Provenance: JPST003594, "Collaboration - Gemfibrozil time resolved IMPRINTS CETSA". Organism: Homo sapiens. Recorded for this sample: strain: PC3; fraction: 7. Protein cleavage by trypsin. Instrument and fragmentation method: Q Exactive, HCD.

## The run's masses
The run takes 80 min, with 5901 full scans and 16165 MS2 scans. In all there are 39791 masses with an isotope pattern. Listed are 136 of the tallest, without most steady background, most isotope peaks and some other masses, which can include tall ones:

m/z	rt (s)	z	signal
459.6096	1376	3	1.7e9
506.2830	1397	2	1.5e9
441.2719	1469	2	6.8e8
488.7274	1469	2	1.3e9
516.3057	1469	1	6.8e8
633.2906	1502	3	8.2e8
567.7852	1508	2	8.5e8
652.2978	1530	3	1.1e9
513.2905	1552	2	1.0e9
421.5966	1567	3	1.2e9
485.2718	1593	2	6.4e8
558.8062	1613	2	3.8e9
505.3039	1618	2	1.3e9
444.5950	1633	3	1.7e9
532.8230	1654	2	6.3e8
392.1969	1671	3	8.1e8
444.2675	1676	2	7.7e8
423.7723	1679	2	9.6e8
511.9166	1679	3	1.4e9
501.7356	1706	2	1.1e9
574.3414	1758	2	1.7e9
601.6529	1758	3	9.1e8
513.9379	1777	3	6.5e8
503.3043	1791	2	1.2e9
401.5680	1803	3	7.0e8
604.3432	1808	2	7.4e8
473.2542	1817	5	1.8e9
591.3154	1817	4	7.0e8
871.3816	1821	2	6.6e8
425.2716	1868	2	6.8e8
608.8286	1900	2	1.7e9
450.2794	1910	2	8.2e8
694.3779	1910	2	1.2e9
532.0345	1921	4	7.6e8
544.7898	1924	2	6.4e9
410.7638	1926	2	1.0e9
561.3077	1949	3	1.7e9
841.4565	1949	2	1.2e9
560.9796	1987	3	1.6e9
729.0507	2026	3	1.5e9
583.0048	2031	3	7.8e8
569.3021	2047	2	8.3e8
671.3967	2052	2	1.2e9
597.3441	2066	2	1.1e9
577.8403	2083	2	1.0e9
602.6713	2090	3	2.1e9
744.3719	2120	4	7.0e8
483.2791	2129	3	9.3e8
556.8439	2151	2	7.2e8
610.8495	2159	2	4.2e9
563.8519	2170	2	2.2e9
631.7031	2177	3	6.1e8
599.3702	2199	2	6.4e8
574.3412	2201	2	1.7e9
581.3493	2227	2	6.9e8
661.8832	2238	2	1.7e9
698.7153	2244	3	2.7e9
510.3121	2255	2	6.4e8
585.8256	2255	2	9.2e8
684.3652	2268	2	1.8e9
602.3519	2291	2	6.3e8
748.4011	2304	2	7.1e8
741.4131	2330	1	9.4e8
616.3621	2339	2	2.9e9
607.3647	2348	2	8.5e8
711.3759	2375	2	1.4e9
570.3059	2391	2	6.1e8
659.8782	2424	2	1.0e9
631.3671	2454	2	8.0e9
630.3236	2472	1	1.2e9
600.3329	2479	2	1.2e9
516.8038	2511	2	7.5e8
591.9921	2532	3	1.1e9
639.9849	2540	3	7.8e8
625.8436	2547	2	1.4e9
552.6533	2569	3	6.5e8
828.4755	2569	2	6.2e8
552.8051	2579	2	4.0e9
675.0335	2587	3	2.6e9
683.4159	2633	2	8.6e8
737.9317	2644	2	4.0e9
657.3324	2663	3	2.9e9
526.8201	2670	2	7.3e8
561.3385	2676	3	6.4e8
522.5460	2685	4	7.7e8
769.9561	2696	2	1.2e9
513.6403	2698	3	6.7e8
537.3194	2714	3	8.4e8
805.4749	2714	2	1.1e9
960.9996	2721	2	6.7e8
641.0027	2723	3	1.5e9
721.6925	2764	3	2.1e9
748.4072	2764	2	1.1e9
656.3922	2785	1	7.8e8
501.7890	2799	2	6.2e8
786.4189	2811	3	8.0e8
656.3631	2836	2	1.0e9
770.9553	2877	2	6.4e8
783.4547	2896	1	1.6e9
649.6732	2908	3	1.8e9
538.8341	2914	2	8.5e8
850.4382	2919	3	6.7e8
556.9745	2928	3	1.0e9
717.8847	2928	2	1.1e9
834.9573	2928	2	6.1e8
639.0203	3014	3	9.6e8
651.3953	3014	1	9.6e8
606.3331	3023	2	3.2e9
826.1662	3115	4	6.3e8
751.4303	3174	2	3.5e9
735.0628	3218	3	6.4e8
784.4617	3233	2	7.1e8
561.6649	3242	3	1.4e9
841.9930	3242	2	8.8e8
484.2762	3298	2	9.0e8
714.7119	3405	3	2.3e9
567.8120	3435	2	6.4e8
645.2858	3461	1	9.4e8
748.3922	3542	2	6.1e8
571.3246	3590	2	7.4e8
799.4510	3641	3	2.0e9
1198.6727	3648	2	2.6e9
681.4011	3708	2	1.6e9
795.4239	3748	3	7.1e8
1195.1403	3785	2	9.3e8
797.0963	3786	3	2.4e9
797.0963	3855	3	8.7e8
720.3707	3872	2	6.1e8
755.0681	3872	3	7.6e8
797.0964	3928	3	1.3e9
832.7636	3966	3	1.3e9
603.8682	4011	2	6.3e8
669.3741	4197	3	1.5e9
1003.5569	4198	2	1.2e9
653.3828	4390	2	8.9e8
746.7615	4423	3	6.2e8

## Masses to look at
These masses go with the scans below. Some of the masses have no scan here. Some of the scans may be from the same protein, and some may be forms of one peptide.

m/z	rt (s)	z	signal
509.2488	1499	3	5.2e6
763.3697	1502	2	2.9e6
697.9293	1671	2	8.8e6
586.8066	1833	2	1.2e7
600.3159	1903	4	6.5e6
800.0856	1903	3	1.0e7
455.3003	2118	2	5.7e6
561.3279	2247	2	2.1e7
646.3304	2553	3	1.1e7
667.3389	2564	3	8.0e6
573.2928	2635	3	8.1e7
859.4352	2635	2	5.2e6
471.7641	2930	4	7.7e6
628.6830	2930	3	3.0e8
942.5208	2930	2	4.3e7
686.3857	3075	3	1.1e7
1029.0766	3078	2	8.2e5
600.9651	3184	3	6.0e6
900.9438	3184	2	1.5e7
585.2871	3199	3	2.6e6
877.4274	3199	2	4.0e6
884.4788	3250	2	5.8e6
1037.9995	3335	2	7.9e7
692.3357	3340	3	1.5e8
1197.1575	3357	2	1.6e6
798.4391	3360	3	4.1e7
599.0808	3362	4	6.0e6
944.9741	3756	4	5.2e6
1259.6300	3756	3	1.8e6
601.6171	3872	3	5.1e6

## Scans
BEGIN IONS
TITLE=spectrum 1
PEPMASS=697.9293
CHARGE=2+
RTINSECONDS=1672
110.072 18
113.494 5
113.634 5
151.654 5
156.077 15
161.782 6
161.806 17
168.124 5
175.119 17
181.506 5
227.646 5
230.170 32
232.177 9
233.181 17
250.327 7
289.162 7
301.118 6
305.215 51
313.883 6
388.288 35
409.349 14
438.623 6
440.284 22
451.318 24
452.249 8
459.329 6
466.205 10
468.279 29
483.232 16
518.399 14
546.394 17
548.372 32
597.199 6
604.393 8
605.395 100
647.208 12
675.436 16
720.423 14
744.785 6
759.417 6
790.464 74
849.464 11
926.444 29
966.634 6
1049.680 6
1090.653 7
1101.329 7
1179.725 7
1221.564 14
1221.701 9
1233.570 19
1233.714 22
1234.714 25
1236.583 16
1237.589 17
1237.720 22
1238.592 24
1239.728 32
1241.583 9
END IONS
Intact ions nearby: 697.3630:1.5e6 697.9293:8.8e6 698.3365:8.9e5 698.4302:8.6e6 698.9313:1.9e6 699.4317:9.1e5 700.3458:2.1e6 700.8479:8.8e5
Rank 1: K[TMTpro]LEDGPK[TMTpro], more likely than not
Fragment assignments:
* 451.318 = y1
* 548.372 = y2
* 605.395 = y3
* 720.423 = y4
* 849.464 = y5
* 546.394 = b2
* 675.436 = b3
* 790.464 = b4
* 518.399 = a2
* 305.215 = cleaved tag

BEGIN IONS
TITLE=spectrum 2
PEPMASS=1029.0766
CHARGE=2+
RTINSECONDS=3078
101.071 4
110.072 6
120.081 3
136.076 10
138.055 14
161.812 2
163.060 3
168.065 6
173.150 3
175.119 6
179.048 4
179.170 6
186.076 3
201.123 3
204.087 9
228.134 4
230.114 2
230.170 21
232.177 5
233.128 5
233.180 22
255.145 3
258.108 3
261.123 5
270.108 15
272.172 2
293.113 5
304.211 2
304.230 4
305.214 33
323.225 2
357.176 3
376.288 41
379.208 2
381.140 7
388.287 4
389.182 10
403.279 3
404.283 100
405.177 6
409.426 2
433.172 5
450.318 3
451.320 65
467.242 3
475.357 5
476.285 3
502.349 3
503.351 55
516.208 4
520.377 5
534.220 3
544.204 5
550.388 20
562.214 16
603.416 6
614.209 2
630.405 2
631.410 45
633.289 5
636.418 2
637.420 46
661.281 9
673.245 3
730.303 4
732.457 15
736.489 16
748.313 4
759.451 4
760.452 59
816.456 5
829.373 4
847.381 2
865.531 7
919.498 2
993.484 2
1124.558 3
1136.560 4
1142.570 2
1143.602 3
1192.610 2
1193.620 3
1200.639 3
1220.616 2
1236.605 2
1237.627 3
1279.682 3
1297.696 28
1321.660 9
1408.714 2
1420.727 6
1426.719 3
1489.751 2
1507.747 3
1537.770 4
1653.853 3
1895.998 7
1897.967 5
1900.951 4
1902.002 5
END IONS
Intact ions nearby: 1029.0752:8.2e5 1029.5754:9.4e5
Rank 1: [TMTpro]-VVQEPGDYEVSVK[TMTpro], almost certain
Fragment assignments:
* 451.320 = y1
* 550.388 = y2
* 637.420 = y3
* 736.489 = y4
* 865.531 = y5
* 1200.639 = y8
* 1297.696 = y9
* 1653.853 = y12
* 404.283 = b1
* 503.351 = b2
* 631.410 = b3
* 760.452 = b4
* 1192.610 = b8
* 1321.660 = b9
* 1420.727 = b10
* 1507.747 = b11
* 1279.682 = y9-H2O
* 1537.770 = y11-NH3
* 1489.751 = b11-H2O
* 376.288 = a1
* 475.357 = a2
* 603.416 = a3
* 732.457 = a4
* 228.134 = internal VQ
* 230.114 = internal QE-CO
* 258.108 = internal QE
* 270.108 = internal PGD
* 293.113 = internal YE
* 357.176 = internal VQE
* 433.172 = internal PGDY
* 562.214 = internal PGDYE
* 661.281 = internal PGDYEV
* 101.071 = imm. Q
* 136.076 = imm. Y
* 305.214 = cleaved tag
* 1193.620 = b8 M+1

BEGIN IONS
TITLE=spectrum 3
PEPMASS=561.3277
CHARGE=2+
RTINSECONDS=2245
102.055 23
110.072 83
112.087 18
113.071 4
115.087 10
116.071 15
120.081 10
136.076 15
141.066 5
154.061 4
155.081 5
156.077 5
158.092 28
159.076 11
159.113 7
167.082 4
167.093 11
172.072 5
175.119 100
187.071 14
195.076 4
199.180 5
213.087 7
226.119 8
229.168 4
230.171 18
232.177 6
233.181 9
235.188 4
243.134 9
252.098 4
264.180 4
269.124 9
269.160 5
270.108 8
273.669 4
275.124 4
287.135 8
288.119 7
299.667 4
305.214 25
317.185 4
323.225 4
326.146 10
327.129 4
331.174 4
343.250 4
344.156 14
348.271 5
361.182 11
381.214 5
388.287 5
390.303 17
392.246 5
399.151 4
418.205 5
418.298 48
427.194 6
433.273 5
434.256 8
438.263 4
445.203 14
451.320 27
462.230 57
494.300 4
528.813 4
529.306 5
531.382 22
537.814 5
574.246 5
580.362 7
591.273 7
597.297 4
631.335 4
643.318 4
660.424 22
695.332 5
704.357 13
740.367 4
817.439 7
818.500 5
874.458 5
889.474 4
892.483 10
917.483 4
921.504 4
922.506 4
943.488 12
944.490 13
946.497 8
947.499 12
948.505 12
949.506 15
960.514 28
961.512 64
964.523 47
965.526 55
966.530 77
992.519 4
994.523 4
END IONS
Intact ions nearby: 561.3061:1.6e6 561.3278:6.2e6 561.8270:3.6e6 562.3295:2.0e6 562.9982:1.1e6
Rank 1: [TMTpro]-LIETGER, almost certain
Fragment assignments:
* 175.119 = y1
* 361.182 = y3
* 462.230 = y4
* 591.273 = y5
* 704.357 = y6
* 418.298 = b1
* 531.382 = b2
* 660.424 = b3
* 818.500 = b5
* 158.092 = y1-NH3
* 287.135 = y2-NH3
* 344.156 = y3-NH3
* 445.203 = y4-NH3
* 574.246 = y5-NH3
* 390.303 = a1
* 270.108 = internal ETG-H2O
* 288.119 = internal ETG
* 102.055 = imm. E
* 112.087 = imm. R-NH3
* 305.214 = cleaved tag

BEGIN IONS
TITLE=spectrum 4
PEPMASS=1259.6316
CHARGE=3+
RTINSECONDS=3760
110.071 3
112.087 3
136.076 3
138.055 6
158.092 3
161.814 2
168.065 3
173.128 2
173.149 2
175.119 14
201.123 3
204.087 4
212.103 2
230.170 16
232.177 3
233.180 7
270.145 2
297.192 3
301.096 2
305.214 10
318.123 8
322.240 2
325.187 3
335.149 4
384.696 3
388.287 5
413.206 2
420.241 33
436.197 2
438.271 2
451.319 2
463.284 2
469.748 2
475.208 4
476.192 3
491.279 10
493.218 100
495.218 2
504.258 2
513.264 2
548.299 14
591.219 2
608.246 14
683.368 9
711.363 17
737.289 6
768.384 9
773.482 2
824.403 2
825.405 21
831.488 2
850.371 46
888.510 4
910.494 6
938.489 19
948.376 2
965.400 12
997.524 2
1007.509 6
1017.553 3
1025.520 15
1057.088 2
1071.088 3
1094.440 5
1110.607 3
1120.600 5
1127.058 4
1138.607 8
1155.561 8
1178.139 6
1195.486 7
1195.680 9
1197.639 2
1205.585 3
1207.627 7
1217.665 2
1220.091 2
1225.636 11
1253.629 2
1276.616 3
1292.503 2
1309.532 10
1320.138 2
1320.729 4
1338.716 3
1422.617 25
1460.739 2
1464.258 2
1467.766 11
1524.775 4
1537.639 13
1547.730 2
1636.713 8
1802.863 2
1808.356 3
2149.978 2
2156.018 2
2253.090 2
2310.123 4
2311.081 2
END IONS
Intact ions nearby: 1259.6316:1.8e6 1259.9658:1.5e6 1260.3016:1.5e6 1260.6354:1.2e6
Rank 1: [TMTpro]-DAGYGGLSLSIEGPSK[TMTpro]VDINTEDLEDGTC[Carbamidomethyl]R, almost certain
Fragment assignments:
* 175.119 = y1
* 335.149 = y2
* 436.197 = y3
* 493.218 = y4
* 608.246 = y5
* 737.289 = y6
* 850.371 = y7
* 965.400 = y8
* 1094.440 = y9
* 1195.486 = y10
* 1309.532 = y11
* 1422.617 = y12
* 1537.639 = y13
* 1636.713 = y14
* 2253.090 = y17
* 1127.058 = y17^2
* 2310.123 = y18
* 1155.561 = y18^2
* 1220.091 = y19^2
* 1276.616 = y20^2
* 1320.138 = y21^2
* 420.241 = b1
* 491.279 = b2
* 548.299 = b3
* 711.363 = b4
* 768.384 = b5
* 825.405 = b6
* 938.489 = b7
* 1025.520 = b8
* 1138.607 = b9
* 1225.636 = b10
* 1338.716 = b11
* 1467.766 = b12
* 1524.775 = b13
* 1071.088 = b16^2
* 1178.139 = b18^2
* 1464.258 = b23^2
* 158.092 = y1-NH3
* 318.123 = y2-NH3
* 475.208 = y4-H2O
* 476.192 = y4-NH3
* 591.219 = y5-NH3
* 948.376 = y8-NH3
* 1292.503 = y11-NH3
* 1007.509 = b8-H2O
* 1120.600 = b9-H2O
* 1207.627 = b10-H2O
* 463.284 = a2
* 683.368 = a4
* 910.494 = a7
* 997.524 = a8
* 1110.607 = a9
* 1197.639 = a10
* 1253.629 = precursor-H2O^3
* 173.128 = internal LS-CO
* 201.123 = internal LS
* 831.488 = internal PSK[TMTpro]VD
* 112.087 = imm. R-NH3
* 136.076 = imm. Y
* 305.214 = cleaved tag

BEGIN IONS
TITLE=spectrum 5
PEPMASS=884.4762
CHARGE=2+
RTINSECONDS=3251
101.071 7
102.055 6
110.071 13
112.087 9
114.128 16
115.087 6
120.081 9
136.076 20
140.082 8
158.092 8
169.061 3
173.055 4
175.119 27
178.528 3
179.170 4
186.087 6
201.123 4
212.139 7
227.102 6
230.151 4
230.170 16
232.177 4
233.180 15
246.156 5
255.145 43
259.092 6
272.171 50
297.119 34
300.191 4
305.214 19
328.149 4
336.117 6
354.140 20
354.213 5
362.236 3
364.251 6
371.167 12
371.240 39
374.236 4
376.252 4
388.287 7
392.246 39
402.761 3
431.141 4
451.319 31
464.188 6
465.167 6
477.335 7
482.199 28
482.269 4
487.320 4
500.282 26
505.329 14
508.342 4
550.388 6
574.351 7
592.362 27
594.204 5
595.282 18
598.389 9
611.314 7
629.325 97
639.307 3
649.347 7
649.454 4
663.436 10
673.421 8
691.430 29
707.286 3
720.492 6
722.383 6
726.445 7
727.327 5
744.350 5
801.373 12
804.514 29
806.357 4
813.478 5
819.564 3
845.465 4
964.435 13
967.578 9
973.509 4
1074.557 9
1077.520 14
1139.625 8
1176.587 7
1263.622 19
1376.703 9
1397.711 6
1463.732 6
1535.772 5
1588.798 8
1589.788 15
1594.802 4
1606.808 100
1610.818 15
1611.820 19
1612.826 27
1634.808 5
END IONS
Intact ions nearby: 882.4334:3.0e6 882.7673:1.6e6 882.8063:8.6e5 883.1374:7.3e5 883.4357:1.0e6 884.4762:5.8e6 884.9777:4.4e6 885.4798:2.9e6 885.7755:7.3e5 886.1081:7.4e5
Rank 1: [TMTpro]-SISVLYGDEEVPR, almost certain
Fragment assignments:
* 175.119 = y1
* 272.171 = y2
* 371.240 = y3
* 500.282 = y4
* 629.325 = y5
* 744.350 = y6
* 801.373 = y7
* 964.435 = y8
* 1077.520 = y9
* 1176.587 = y10
* 1263.622 = y11
* 1376.703 = y12
* 392.246 = b1
* 505.329 = b2
* 592.362 = b3
* 691.430 = b4
* 804.514 = b5
* 967.578 = b6
* 1139.625 = b8
* 1397.711 = b10
* 158.092 = y1-NH3
* 255.145 = y2-NH3
* 354.213 = y3-NH3
* 482.269 = y4-H2O
* 611.314 = y5-H2O
* 727.327 = y6-NH3
* 487.320 = b2-H2O
* 574.351 = b3-H2O
* 673.421 = b4-H2O
* 364.251 = a1
* 477.335 = a2
* 663.436 = a4
* 173.055 = internal GD
* 201.123 = internal IS
* 259.092 = internal EE
* 300.191 = internal ISV
* 336.117 = internal YGD
* 431.141 = internal GDEE
* 102.055 = imm. E
* 112.087 = imm. R-NH3
* 136.076 = imm. Y
* 305.214 = cleaved tag

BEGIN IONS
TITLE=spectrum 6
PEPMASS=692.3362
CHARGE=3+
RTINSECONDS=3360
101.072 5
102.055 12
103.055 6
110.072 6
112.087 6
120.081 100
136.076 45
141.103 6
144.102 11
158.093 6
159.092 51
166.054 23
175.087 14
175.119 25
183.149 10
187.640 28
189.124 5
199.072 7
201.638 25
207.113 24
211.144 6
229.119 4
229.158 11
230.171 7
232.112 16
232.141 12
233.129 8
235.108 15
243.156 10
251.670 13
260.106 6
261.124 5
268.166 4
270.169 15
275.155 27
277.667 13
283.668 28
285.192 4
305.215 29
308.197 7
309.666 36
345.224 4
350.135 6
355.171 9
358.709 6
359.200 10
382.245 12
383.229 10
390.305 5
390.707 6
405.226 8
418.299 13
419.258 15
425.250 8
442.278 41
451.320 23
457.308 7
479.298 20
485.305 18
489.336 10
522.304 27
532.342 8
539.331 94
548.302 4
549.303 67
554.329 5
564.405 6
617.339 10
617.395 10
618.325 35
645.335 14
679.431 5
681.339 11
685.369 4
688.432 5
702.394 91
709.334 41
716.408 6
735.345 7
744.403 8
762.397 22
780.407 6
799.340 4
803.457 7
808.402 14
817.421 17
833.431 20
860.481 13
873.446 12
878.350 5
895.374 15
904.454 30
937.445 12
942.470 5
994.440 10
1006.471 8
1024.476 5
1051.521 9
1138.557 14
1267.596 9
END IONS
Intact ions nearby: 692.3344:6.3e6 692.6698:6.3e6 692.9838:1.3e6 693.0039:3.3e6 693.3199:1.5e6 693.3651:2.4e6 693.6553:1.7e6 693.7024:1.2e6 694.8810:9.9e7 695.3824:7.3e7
Rank 1: [TMTpro]-PM[Oxidation]C[Carbamidomethyl]VESFSDYPPLGR, almost certain
Fragment assignments:
* 175.119 = y1
* 232.141 = y2
* 345.224 = y3
* 442.278 = y4
* 539.331 = y5
* 270.169 = y5^2
* 702.394 = y6
* 817.421 = y7
* 904.454 = y8
* 1051.521 = y9
* 1138.557 = y10
* 1267.596 = y11
* 549.303 = b2
* 709.334 = b3
* 808.402 = b4
* 937.445 = b5
* 1024.476 = b6
* 158.093 = y1-NH3
* 425.250 = y4-NH3
* 522.304 = y5-NH3
* 685.369 = y6-NH3
* 485.305 = b2-CH4SO
* 645.335 = b3-CH4SO
* 744.403 = b4-CH4SO
* 873.446 = b5-CH4SO
* 1006.471 = b6-H2O
* 681.339 = a3
* 780.407 = a4
* 183.149 = internal PL-CO
* 207.113 = internal SF-CO
* 211.144 = internal PL
* 229.119 = internal VE
* 232.112 = internal C[Carbamidomethyl]V-CO
* 233.129 = internal YP-CO
* 235.108 = internal SF
* 260.106 = internal C[Carbamidomethyl]V
* 261.124 = internal YP
* 268.166 = internal PLG
* 308.197 = internal PPL
* 350.135 = internal FSD
* 102.055 = imm. E
* 112.087 = imm. R-NH3
* 120.081 = imm. F
* 136.076 = imm. Y
* 305.215 = cleaved tag

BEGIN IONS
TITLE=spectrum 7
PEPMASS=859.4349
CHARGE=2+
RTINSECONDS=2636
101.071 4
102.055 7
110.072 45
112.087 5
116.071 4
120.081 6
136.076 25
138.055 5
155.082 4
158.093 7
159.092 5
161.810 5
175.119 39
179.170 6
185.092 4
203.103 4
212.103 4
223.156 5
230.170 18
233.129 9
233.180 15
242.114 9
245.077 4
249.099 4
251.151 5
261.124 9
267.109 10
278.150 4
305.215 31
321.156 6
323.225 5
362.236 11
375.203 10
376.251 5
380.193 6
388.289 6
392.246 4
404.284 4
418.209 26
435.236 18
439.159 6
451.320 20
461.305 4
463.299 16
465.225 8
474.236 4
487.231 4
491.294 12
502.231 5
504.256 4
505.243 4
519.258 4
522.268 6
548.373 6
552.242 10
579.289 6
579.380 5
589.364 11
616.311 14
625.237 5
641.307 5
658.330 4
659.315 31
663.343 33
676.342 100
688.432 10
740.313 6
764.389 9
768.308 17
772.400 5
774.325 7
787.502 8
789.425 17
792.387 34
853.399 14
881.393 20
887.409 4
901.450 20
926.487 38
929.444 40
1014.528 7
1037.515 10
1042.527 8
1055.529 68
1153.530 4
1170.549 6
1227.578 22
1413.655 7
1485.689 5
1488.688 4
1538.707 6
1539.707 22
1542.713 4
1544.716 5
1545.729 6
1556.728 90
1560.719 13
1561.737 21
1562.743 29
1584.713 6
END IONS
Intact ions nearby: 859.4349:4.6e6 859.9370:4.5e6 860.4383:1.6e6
Rank 1: [TMTpro]-WGDEHIPGSPYR, almost certain
Fragment assignments:
* 175.119 = y1
* 435.236 = y3
* 522.268 = y4
* 579.289 = y5
* 676.342 = y6
* 789.425 = y7
* 926.487 = y8
* 1055.529 = y9
* 1170.549 = y10
* 1227.578 = y11
* 491.294 = b1
* 663.343 = b3
* 792.387 = b4
* 929.444 = b5
* 1042.527 = b6
* 158.093 = y1-NH3
* 321.156 = y2-NH3
* 418.209 = y3-NH3
* 504.256 = y4-H2O
* 505.243 = y4-NH3
* 658.330 = y6-H2O
* 659.315 = y6-NH3
* 772.400 = y7-NH3
* 1037.515 = y9-H2O
* 519.258 = y9-H2O^2
* 1153.530 = y10-NH3
* 463.299 = a1
* 764.389 = a4
* 901.450 = a5
* 1014.528 = a6
* 155.082 = internal PG
* 185.092 = internal SP
* 223.156 = internal HI-CO
* 233.129 = internal PY-CO
* 242.114 = internal PGS
* 245.077 = internal DE
* 249.099 = internal EH-H2O
* 251.151 = internal HI
* 261.124 = internal PY
* 267.109 = internal EH
* 380.193 = internal EHI
* 439.159 = internal GDEH
* 502.231 = internal PGSPY
* 102.055 = imm. E
* 110.072 = imm. H
* 112.087 = imm. R-NH3
* 136.076 = imm. Y
* 159.092 = imm. W
* 305.215 = cleaved tag

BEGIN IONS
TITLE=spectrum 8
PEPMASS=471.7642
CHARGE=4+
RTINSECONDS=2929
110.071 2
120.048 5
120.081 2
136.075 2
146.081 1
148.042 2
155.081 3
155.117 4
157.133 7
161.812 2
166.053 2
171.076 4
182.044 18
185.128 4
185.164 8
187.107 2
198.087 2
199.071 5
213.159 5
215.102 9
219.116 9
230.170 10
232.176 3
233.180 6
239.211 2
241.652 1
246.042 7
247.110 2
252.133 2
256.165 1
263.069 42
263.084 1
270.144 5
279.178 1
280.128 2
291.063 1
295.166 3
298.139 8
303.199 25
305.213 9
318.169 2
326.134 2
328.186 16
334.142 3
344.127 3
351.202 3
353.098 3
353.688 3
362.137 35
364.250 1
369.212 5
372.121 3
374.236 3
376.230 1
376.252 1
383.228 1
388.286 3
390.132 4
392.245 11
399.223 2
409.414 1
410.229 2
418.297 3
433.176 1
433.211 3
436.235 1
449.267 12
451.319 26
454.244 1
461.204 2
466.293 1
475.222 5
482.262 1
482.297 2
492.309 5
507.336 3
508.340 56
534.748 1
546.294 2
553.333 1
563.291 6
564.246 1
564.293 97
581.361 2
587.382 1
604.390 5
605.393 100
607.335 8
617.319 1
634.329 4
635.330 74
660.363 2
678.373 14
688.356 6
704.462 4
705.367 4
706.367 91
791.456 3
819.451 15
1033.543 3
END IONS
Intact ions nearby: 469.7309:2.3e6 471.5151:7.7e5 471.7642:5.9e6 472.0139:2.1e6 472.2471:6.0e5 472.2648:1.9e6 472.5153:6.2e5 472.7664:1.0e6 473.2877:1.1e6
Rank 1: [TMTpro]-SGDAAIVDM[Oxidation]VPGK[TMTpro], almost certain
Fragment assignments:
* 451.319 = y1
* 508.340 = y2
* 605.393 = y3
* 303.199 = y3^2
* 704.462 = y4
* 392.245 = b1
* 449.267 = b2
* 564.293 = b3
* 635.330 = b4
* 706.367 = b5
* 819.451 = b6
* 1033.543 = b8
* 587.382 = y3-H2O
* 617.319 = b4-H2O
* 688.356 = b5-H2O
* 364.250 = a1
* 607.335 = a4
* 678.373 = a5
* 791.456 = a6
* 155.081 = internal PG
* 157.133 = internal AI-CO
* 185.128 = internal AI
* 185.164 = internal IV-CO
* 187.107 = internal VD-CO
* 213.159 = internal IV
* 215.102 = internal VD
* 219.116 = internal M[Oxidation]V-CO
* 247.110 = internal M[Oxidation]V
* 256.165 = internal AAI
* 263.069 = internal DM[Oxidation]
* 328.186 = internal IVD
* 362.137 = internal VDM[Oxidation]
* 399.223 = internal AIVD
* 461.204 = internal VDM[Oxidation]V
* 475.222 = internal IVDM[Oxidation]
* 305.213 = cleaved tag

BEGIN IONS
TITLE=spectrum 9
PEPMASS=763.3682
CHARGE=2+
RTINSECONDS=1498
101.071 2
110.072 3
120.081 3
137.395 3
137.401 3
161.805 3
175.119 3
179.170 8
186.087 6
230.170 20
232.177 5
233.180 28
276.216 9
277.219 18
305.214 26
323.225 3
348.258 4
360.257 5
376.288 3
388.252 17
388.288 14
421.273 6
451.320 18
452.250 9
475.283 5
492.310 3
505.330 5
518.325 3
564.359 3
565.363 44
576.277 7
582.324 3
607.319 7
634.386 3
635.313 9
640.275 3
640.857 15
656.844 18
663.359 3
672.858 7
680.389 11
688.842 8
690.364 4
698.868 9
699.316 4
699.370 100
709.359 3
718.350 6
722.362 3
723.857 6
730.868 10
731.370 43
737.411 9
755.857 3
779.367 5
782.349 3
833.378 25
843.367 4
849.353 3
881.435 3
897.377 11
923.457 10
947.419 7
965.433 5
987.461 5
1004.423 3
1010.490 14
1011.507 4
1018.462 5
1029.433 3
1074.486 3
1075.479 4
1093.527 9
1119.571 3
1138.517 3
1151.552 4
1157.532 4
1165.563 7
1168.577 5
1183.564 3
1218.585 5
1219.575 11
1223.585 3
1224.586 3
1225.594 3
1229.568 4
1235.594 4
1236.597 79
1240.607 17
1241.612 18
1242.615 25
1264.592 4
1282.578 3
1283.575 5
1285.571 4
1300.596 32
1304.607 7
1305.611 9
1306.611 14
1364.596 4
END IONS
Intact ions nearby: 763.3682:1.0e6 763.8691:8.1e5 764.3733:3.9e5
Rank 1: [TMTpro]-M[Oxidation]SC[Carbamidomethyl]M[Oxidation]DNK[TMTpro], highly likely
Fragment assignments:
* 451.320 = y1
* 565.363 = y2
* 680.389 = y3
* 987.461 = y5
* 1074.486 = y6
* 452.250 = b1
* 699.316 = b3
* 663.359 = y3-NH3
* 923.457 = y5-CH4SO
* 1010.490 = y6-CH4SO
* 475.283 = b2-CH4SO
* 635.313 = b3-CH4SO
* 782.349 = b4-CH4SO
* 897.377 = b5-CH4SO
* 731.370 = precursor-CH4SO^2
* 305.214 = cleaved tag

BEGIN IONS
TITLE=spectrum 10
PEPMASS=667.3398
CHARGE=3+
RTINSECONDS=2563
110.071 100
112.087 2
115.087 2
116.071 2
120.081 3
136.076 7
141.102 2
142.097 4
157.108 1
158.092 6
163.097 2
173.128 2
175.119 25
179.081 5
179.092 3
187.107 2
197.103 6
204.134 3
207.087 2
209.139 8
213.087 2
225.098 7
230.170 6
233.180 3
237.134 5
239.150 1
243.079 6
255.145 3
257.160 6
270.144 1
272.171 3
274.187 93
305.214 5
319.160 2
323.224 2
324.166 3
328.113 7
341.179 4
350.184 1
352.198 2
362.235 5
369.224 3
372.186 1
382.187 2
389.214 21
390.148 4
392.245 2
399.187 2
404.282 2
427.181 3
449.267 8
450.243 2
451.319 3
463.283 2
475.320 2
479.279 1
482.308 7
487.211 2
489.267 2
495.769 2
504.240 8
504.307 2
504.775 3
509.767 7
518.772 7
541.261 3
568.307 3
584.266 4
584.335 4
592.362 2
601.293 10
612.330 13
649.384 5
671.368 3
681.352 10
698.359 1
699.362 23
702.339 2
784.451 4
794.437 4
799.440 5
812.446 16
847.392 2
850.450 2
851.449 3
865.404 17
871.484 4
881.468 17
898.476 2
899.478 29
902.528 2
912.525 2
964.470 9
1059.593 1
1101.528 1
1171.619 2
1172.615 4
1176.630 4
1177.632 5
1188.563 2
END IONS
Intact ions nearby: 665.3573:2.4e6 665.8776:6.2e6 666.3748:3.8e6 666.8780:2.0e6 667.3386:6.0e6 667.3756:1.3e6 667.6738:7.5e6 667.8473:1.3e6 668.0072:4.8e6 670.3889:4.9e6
Rank 1: [TMTpro]-GSYSLSHVYTPN[Deamidated]DVR, almost certain
Fragment assignments:
* 175.119 = y1
* 274.187 = y2
* 389.214 = y3
* 504.240 = y4
* 601.293 = y5
* 702.339 = y6
* 865.404 = y7
* 964.470 = y8
* 1101.528 = y9
* 1188.563 = y10
* 362.235 = b1
* 449.267 = b2
* 612.330 = b3
* 699.362 = b4
* 812.446 = b5
* 899.478 = b6
* 518.772 = b7^2
* 568.307 = b8^2
* 157.108 = y1-H2O
* 158.092 = y1-NH3
* 257.160 = y2-NH3
* 372.186 = y3-NH3
* 487.211 = y4-NH3
* 584.266 = y5-NH3
* 847.392 = y7-H2O
* 681.352 = b4-H2O
* 794.437 = b5-H2O
* 881.468 = b6-H2O
* 509.767 = b7-H2O^2
* 584.335 = a3
* 671.368 = a4
* 784.451 = a5
* 871.484 = a6
* 197.103 = internal SH-CO
* 207.087 = internal SH-H2O
* 209.139 = internal HV-CO
* 213.087 = internal PN[Deamidated]
* 225.098 = internal SH
* 237.134 = internal HV
* 324.166 = internal SHV
* 328.113 = internal PN[Deamidated]D
* 427.181 = internal PN[Deamidated]DV
* 110.071 = imm. H
* 112.087 = imm. R-NH3
* 136.076 = imm. Y
* 305.214 = cleaved tag

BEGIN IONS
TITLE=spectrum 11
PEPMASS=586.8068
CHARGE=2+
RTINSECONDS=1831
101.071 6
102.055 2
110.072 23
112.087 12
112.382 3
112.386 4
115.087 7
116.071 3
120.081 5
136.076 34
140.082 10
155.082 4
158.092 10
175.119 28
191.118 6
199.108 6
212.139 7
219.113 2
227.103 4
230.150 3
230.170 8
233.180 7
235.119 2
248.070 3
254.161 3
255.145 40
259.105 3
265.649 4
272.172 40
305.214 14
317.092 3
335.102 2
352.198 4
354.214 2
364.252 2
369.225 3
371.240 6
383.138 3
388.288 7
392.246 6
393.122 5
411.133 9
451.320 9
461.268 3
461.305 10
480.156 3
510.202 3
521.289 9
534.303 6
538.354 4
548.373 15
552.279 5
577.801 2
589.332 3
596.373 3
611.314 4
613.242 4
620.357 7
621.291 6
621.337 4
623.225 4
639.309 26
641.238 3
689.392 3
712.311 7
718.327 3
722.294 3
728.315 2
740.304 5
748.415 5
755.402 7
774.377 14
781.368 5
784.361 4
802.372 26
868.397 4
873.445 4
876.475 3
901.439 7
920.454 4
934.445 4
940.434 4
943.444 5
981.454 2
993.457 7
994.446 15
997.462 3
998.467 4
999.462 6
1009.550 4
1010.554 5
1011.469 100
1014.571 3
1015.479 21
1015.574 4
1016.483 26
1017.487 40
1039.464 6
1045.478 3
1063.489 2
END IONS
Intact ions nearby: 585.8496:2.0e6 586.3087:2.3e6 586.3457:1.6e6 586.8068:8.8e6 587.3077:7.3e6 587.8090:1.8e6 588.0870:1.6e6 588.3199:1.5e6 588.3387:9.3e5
Rank 1: [TMTpro]-SC[Carbamidomethyl]SYVPR, almost certain
Fragment assignments:
* 175.119 = y1
* 272.172 = y2
* 371.240 = y3
* 534.303 = y4
* 621.337 = y5
* 781.368 = y6
* 392.246 = b1
* 552.279 = b2
* 639.309 = b3
* 802.372 = b4
* 901.439 = b5
* 158.092 = y1-NH3
* 254.161 = y2-H2O
* 255.145 = y2-NH3
* 354.214 = y3-NH3
* 784.361 = b4-H2O
* 364.252 = a1
* 611.314 = a3
* 774.377 = a4
* 873.445 = a5
* 577.801 = precursor-H2O^2
* 393.122 = internal C[Carbamidomethyl]SY-H2O
* 411.133 = internal C[Carbamidomethyl]SY
* 510.202 = internal C[Carbamidomethyl]SYV
* 112.087 = imm. R-NH3
* 136.076 = imm. Y
* 305.214 = cleaved tag

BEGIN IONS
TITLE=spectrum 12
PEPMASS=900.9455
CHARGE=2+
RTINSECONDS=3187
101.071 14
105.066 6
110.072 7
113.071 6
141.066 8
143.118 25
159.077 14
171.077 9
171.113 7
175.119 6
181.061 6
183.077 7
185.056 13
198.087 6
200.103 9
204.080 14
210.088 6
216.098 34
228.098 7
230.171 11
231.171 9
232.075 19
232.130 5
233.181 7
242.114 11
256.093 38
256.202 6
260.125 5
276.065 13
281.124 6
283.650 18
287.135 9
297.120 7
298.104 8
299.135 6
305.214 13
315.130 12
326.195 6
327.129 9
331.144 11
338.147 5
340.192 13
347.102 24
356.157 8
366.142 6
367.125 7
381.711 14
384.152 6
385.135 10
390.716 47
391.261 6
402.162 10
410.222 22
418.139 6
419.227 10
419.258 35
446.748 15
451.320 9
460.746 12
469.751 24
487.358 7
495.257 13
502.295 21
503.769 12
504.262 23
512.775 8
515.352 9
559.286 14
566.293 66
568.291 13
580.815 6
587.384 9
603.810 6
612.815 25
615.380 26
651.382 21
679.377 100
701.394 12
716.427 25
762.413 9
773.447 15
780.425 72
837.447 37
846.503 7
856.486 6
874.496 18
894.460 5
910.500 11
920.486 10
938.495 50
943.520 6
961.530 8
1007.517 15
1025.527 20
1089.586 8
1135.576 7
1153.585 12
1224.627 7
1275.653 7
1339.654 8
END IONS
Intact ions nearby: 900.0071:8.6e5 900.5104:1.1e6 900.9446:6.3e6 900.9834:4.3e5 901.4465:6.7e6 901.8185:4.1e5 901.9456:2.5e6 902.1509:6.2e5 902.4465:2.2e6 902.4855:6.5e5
Rank 1: [TMTpro]-NM[Oxidation]ITGTSQADC[Carbamidomethyl]AVL, almost certain
Fragment assignments:
* 231.171 = y2
* 419.258 = b1
* 566.293 = b2
* 679.377 = b3
* 780.425 = b4
* 837.447 = b5
* 938.495 = b6
* 1025.527 = b7
* 1153.585 = b8
* 1224.627 = b9
* 1339.654 = b10
* 502.295 = b2-CH4SO
* 615.380 = b3-CH4SO
* 716.427 = b4-CH4SO
* 762.413 = b4-H2O
* 773.447 = b5-CH4SO
* 874.496 = b6-CH4SO
* 920.486 = b6-H2O
* 961.530 = b7-CH4SO
* 1007.517 = b7-H2O
* 1089.586 = b8-CH4SO
* 1135.576 = b8-H2O
* 1275.653 = b10-CH4SO
* 391.261 = a1
* 651.382 = a3
* 910.500 = a6
* 242.114 = internal TGT-H2O
* 260.125 = internal TGT
* 287.135 = internal SQA
* 315.130 = internal QAD
* 331.144 = internal C[Carbamidomethyl]AV
* 347.102 = internal ADC[Carbamidomethyl]
* 402.162 = internal SQAD
* 418.139 = internal ADC[Carbamidomethyl]A
* 101.071 = imm. Q
* 305.214 = cleaved tag

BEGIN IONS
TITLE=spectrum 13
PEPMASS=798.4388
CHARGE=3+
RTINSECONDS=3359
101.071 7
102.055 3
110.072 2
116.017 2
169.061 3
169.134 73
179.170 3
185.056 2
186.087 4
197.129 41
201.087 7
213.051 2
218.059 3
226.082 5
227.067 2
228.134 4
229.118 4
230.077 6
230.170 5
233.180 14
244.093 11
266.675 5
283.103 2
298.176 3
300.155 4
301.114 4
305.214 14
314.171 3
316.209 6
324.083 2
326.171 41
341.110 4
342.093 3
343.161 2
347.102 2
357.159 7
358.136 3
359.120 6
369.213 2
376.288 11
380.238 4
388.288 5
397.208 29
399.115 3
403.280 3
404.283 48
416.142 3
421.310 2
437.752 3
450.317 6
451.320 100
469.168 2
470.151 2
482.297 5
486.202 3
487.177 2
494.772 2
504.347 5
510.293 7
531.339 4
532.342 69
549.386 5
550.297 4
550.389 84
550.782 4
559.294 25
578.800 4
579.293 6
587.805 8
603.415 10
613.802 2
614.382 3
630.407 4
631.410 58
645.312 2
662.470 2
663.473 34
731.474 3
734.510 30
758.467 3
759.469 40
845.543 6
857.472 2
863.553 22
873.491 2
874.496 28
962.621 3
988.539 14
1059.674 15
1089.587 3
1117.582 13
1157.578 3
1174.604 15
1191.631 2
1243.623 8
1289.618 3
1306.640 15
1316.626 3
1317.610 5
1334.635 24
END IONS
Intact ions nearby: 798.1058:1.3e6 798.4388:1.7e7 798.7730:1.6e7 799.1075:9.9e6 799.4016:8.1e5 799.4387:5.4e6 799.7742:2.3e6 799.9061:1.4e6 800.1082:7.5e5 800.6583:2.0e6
Rank 1: [TMTpro]-VQVQDNEGC[Carbamidomethyl]PVEALVK[TMTpro], almost certain
Fragment assignments:
* 451.320 = y1
* 550.389 = y2
* 663.473 = y3
* 734.510 = y4
* 863.553 = y5
* 962.621 = y6
* 1059.674 = y7
* 404.283 = b1
* 532.342 = b2
* 631.410 = b3
* 759.469 = b4
* 874.496 = b5
* 988.539 = b6
* 1117.582 = b7
* 1174.604 = b8
* 1334.635 = b9
* 845.543 = y5-H2O
* 614.382 = b3-NH3
* 857.472 = b5-NH3
* 1157.578 = b8-NH3
* 1316.626 = b9-H2O
* 1317.610 = b9-NH3
* 376.288 = a1
* 504.347 = a2
* 603.415 = a3
* 731.474 = a4
* 1089.587 = a7
* 1306.640 = a9
* 169.134 = internal PV-CO
* 197.129 = internal PV
* 201.087 = internal EA
* 218.059 = internal GC[Carbamidomethyl]
* 228.134 = internal QV
* 229.118 = internal VE
* 230.077 = internal DN
* 244.093 = internal QD
* 283.103 = internal NEG-H2O
* 300.155 = internal VEA
* 301.114 = internal NEG
* 314.171 = internal EAL
* 326.171 = internal PVE
* 341.110 = internal DNE-H2O
* 343.161 = internal VQD
* 347.102 = internal EGC[Carbamidomethyl]
* 357.159 = internal C[Carbamidomethyl]PV
* 358.136 = internal QDN
* 359.120 = internal DNE
* 397.208 = internal PVEA
* 416.142 = internal DNEG
* 486.202 = internal C[Carbamidomethyl]PVE
* 487.177 = internal QDNE
* 510.293 = internal PVEAL
* 101.071 = imm. Q
* 102.055 = imm. E
* 305.214 = cleaved tag

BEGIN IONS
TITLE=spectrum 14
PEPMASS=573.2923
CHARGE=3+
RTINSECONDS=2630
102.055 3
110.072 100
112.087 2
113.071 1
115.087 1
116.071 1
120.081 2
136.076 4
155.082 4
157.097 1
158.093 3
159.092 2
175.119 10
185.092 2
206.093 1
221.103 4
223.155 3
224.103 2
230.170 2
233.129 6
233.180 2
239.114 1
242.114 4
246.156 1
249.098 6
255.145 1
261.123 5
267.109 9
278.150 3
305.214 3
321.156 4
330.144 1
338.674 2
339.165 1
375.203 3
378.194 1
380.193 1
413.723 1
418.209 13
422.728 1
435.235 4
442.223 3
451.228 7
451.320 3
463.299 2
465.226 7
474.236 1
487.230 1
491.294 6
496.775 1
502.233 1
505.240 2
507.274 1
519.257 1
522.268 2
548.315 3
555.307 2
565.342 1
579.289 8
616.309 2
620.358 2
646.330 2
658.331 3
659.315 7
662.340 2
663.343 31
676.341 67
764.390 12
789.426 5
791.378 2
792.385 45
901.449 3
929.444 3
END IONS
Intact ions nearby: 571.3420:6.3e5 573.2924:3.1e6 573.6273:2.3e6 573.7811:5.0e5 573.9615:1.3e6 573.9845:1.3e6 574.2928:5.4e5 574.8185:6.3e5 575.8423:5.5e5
Same neutral mass as scan 7, at another charge and at about the same time. Shared peaks include scan 7's b4, b5, y1, y3, y4, y5, y6 and y7.
Rank 1: [TMTpro]-WGDEHIPGSPYR, almost certain
Fragment assignments:
* 175.119 = y1
* 435.235 = y3
* 522.268 = y4
* 579.289 = y5
* 676.341 = y6
* 338.674 = y6^2
* 789.426 = y7
* 491.294 = b1
* 548.315 = b2
* 663.343 = b3
* 792.385 = b4
* 929.444 = b5
* 465.226 = b5^2
* 158.093 = y1-NH3
* 321.156 = y2-NH3
* 418.209 = y3-NH3
* 505.240 = y4-NH3
* 658.331 = y6-H2O
* 659.315 = y6-NH3
* 519.257 = y9-H2O^2
* 463.299 = a1
* 764.390 = a4
* 901.449 = a5
* 155.082 = internal PG
* 157.097 = internal SP-CO
* 185.092 = internal SP
* 224.103 = internal PGS-H2O
* 233.129 = internal PY-CO
* 239.114 = internal EH-CO
* 242.114 = internal PGS
* 249.098 = internal EH-H2O
* 261.123 = internal PY
* 267.109 = internal EH
* 339.165 = internal PGSP
* 380.193 = internal EHI
* 502.233 = internal PGSPY
* 102.055 = imm. E
* 110.072 = imm. H
* 112.087 = imm. R-NH3
* 136.076 = imm. Y
* 159.092 = imm. W
* 305.214 = cleaved tag

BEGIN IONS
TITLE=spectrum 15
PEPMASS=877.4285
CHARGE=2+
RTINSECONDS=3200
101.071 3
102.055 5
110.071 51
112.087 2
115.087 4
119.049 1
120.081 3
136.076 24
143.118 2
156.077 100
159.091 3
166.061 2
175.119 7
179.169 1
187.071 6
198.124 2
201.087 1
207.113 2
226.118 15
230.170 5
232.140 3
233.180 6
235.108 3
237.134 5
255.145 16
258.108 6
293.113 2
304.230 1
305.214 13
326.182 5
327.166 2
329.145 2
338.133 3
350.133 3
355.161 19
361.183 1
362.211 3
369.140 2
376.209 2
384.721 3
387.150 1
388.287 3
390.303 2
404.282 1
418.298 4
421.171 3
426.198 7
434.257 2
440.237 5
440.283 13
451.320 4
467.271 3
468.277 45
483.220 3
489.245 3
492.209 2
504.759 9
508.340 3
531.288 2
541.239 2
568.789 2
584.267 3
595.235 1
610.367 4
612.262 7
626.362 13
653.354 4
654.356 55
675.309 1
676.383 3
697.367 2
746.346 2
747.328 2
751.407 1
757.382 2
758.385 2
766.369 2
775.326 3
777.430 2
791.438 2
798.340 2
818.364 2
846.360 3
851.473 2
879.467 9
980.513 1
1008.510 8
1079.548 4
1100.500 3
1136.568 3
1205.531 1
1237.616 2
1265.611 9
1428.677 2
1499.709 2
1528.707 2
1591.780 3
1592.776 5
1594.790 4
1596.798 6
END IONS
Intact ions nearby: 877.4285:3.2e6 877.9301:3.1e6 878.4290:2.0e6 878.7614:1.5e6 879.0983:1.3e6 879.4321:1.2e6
Rank 1: [TMTpro]-YWPQEAGEYAVH, almost certain
Fragment assignments:
* 156.077 = y1
* 255.145 = y2
* 326.182 = y3
* 489.245 = y4
* 675.309 = y6
* 746.346 = y7
* 1100.500 = y10
* 468.277 = b1
* 654.356 = b2
* 751.407 = b3
* 879.467 = b4
* 1008.510 = b5
* 1079.548 = b6
* 1136.568 = b7
* 1265.611 = b8
* 1428.677 = b9
* 1499.709 = b10
* 237.134 = y2-H2O
* 440.283 = a1
* 626.362 = a2
* 851.473 = a4
* 980.513 = a5
* 1237.616 = a8
* 187.071 = internal GE
* 198.124 = internal PQ-CO
* 201.087 = internal EA
* 207.113 = internal YA-CO
* 226.118 = internal PQ
* 235.108 = internal YA
* 258.108 = internal QE
* 293.113 = internal EY
* 329.145 = internal QEA
* 350.133 = internal GEY
* 355.161 = internal PQE
* 387.150 = internal EAGE
* 421.171 = internal AGEY
* 426.198 = internal PQEA
* 483.220 = internal PQEAG
* 541.239 = internal WPQE
* 612.262 = internal PQEAGE
* 101.071 = imm. Q
* 102.055 = imm. E
* 110.071 = imm. H
* 136.076 = imm. Y
* 159.091 = imm. W
* 305.214 = cleaved tag

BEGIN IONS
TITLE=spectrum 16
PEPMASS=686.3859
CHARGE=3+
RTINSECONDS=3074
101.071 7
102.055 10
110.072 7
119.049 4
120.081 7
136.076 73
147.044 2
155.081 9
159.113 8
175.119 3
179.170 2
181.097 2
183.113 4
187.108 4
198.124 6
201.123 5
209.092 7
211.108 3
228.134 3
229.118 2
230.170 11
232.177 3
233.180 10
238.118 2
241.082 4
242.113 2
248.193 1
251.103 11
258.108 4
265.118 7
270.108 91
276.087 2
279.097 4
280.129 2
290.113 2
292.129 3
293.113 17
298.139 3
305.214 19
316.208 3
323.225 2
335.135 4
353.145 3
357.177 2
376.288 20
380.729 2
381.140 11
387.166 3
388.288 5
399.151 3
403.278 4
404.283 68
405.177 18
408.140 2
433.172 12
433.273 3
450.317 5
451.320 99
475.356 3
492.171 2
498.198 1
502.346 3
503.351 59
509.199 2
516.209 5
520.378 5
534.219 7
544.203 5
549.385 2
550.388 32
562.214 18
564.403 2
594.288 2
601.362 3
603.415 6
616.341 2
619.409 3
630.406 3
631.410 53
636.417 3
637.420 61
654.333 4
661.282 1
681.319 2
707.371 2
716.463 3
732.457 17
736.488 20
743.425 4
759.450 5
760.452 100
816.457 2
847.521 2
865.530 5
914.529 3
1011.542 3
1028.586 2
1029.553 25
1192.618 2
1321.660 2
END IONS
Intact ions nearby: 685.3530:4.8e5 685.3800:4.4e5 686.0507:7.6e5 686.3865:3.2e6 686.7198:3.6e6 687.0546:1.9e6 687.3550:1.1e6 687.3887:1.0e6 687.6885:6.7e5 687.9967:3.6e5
The same neutral mass as scan 2, in a different charge state and at about the same time. Shared peaks include that scan's b4, b8, b9, y1, y2, y3, y4 and y5.
Rank 1: [TMTpro]-VVQEPGDYEVSVK[TMTpro], almost certain
Fragment assignments:
* 451.320 = y1
* 550.388 = y2
* 637.420 = y3
* 736.488 = y4
* 865.530 = y5
* 433.273 = y5^2
* 1028.586 = y6
* 404.283 = b1
* 503.351 = b2
* 631.410 = b3
* 760.452 = b4
* 914.529 = b6
* 1029.553 = b7
* 1192.618 = b8
* 1321.660 = b9
* 619.409 = y3-H2O
* 847.521 = y5-H2O
* 743.425 = b4-NH3
* 1011.542 = b7-H2O
* 376.288 = a1
* 475.356 = a2
* 603.415 = a3
* 732.457 = a4
* 155.081 = internal PG
* 159.113 = internal VS-CO
* 187.108 = internal VS
* 201.123 = internal EV-CO
* 211.108 = internal EV-H2O
* 228.134 = internal VQ
* 229.118 = internal EV
* 251.103 = internal DY-CO
* 258.108 = internal QE
* 265.118 = internal YE-CO
* 270.108 = internal PGD
* 279.097 = internal DY
* 293.113 = internal YE
* 357.177 = internal VQE
* 399.151 = internal EPGD
* 408.140 = internal DYE
* 433.172 = internal PGDY
* 562.214 = internal PGDYE
* 661.282 = internal PGDYEV
* 101.071 = imm. Q
* 102.055 = imm. E
* 136.076 = imm. Y
* 305.214 = cleaved tag

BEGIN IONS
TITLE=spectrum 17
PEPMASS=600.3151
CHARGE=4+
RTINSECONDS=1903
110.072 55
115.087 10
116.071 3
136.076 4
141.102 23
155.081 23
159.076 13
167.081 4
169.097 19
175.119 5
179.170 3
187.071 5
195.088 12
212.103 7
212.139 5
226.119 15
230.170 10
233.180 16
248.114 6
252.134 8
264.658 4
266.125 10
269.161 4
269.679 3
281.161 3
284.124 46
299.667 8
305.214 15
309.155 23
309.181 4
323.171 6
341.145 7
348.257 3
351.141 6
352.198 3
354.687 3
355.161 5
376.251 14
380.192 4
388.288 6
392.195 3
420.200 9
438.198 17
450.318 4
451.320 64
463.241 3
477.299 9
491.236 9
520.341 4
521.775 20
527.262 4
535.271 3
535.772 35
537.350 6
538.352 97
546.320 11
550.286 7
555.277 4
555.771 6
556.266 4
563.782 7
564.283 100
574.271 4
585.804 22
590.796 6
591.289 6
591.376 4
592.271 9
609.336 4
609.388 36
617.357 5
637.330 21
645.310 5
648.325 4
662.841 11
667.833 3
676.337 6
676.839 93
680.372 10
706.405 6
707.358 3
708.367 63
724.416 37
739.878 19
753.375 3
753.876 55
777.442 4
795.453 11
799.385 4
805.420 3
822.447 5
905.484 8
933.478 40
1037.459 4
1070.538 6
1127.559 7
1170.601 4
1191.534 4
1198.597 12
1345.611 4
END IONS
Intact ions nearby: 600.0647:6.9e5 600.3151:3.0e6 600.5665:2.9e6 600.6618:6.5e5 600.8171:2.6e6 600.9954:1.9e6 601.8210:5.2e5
Rank 1: [TMTpro]-ATC[Carbamidomethyl]APQHGAPGPGPADASK[TMTpro], almost certain
Fragment assignments:
* 451.320 = y1
* 538.352 = y2
* 269.679 = y2^2
* 609.388 = y3
* 724.416 = y4
* 795.453 = y5
* 376.251 = b1
* 477.299 = b2
* 637.330 = b3
* 708.367 = b4
* 805.420 = b5
* 933.478 = b6
* 1070.538 = b7
* 535.772 = b7^2
* 1127.559 = b8
* 564.283 = b8^2
* 1198.597 = b9
* 648.325 = b10^2
* 676.839 = b11^2
* 753.876 = b13^2
* 520.341 = y2-H2O
* 591.376 = y3-H2O
* 706.405 = y4-H2O
* 777.442 = y5-H2O
* 527.262 = b7-NH3^2
* 555.277 = b8-H2O^2
* 555.771 = b8-NH3^2
* 590.796 = b9-H2O^2
* 591.289 = b9-NH3^2
* 667.833 = b11-H2O^2
* 348.257 = a1
* 609.336 = a3
* 680.372 = a4
* 905.484 = a6
* 1170.601 = a9
* 141.102 = internal AP-CO
* 155.081 = internal PG
* 159.076 = internal AS
* 169.097 = internal AP
* 187.071 = internal AD
* 195.088 = internal HG
* 212.103 = internal GPG
* 226.119 = internal PQ
* 252.134 = internal PGP
* 266.125 = internal QH
* 284.124 = internal PAD
* 309.155 = internal PGPG
* 323.171 = internal APGP
* 341.145 = internal GPAD
* 355.161 = internal PADA
* 420.200 = internal PQHG
* 438.198 = internal PGPAD
* 491.236 = internal PQHGA
* 110.072 = imm. H
* 305.214 = cleaved tag

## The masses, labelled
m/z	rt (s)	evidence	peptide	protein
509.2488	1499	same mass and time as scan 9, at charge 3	[TMTpro]-M[Oxidation]SC[Carbamidomethyl]M[Oxidation]DNK[TMTpro]	FLNA
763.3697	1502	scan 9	[TMTpro]-M[Oxidation]SC[Carbamidomethyl]M[Oxidation]DNK[TMTpro]	FLNA
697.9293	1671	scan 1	K[TMTpro]LEDGPK[TMTpro] (uncertain)	EEF1A1 (or a close relative), if the peptide is right
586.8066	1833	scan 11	[TMTpro]-SC[Carbamidomethyl]SYVPR	FLNA
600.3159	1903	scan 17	[TMTpro]-ATC[Carbamidomethyl]APQHGAPGPGPADASK[TMTpro]	FLNA
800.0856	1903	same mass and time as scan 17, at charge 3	[TMTpro]-ATC[Carbamidomethyl]APQHGAPGPGPADASK[TMTpro]	FLNA
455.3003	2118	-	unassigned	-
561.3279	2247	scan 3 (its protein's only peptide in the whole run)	[TMTpro]-LIETGER	ENY2 (rests on one peptide)
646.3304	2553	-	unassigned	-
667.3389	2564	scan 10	[TMTpro]-GSYSLSHVYTPN[Deamidated]DVR	HEXB
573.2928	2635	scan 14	[TMTpro]-WGDEHIPGSPYR	FLNA
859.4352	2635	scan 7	[TMTpro]-WGDEHIPGSPYR	FLNA
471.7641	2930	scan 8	[TMTpro]-SGDAAIVDM[Oxidation]VPGK[TMTpro]	EEF1A1 (or a close relative)
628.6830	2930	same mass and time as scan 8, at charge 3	[TMTpro]-SGDAAIVDM[Oxidation]VPGK[TMTpro]	EEF1A1 (or a close relative)
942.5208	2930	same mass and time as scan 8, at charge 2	[TMTpro]-SGDAAIVDM[Oxidation]VPGK[TMTpro]	EEF1A1 (or a close relative)
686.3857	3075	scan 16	[TMTpro]-VVQEPGDYEVSVK[TMTpro]	FLNA
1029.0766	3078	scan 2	[TMTpro]-VVQEPGDYEVSVK[TMTpro]	FLNA
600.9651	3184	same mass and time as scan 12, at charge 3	[TMTpro]-NM[Oxidation]ITGTSQADC[Carbamidomethyl]AVL	EEF1A1 (or a close relative)
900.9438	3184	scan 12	[TMTpro]-NM[Oxidation]ITGTSQADC[Carbamidomethyl]AVL	EEF1A1 (or a close relative)
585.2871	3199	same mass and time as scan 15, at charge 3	[TMTpro]-YWPQEAGEYAVH	FLNA
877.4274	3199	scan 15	[TMTpro]-YWPQEAGEYAVH	FLNA
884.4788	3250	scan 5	[TMTpro]-SISVLYGDEEVPR	FLNA
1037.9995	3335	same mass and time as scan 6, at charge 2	[TMTpro]-PM[Oxidation]C[Carbamidomethyl]VESFSDYPPLGR	EEF1A1 (or a close relative)
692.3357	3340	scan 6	[TMTpro]-PM[Oxidation]C[Carbamidomethyl]VESFSDYPPLGR	EEF1A1 (or a close relative)
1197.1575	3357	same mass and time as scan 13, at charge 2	[TMTpro]-VQVQDNEGC[Carbamidomethyl]PVEALVK[TMTpro]	FLNA
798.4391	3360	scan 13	[TMTpro]-VQVQDNEGC[Carbamidomethyl]PVEALVK[TMTpro]	FLNA
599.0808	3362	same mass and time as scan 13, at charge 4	[TMTpro]-VQVQDNEGC[Carbamidomethyl]PVEALVK[TMTpro]	FLNA
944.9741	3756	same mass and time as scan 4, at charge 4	[TMTpro]-DAGYGGLSLSIEGPSK[TMTpro]VDINTEDLEDGTC[Carbamidomethyl]R	FLNA
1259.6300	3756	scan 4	[TMTpro]-DAGYGGLSLSIEGPSK[TMTpro]VDINTEDLEDGTC[Carbamidomethyl]R	FLNA
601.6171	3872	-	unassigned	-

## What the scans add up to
- Scans 2, 4, 5, 7, 9, 11, 13, 14, 15, 16 and 17: 9 peptides of Filamin-A (FLNA, P21333). These scans cover residues 635-646, 709-724, 732-738, 1400-1406, 1520-1532, 2074-2103, 2298-2310, 2541-2559 and 2632-2643 of its 2647 residues.
- Scans 6, 8 and 12: 3 peptides of Elongation factor 1-alpha 1 (EEF1A1, P68104). These scans cover residues 101-114 and 396-423 of its 462 residues. Each could also come from a close relative. Scan 1 may belong here too.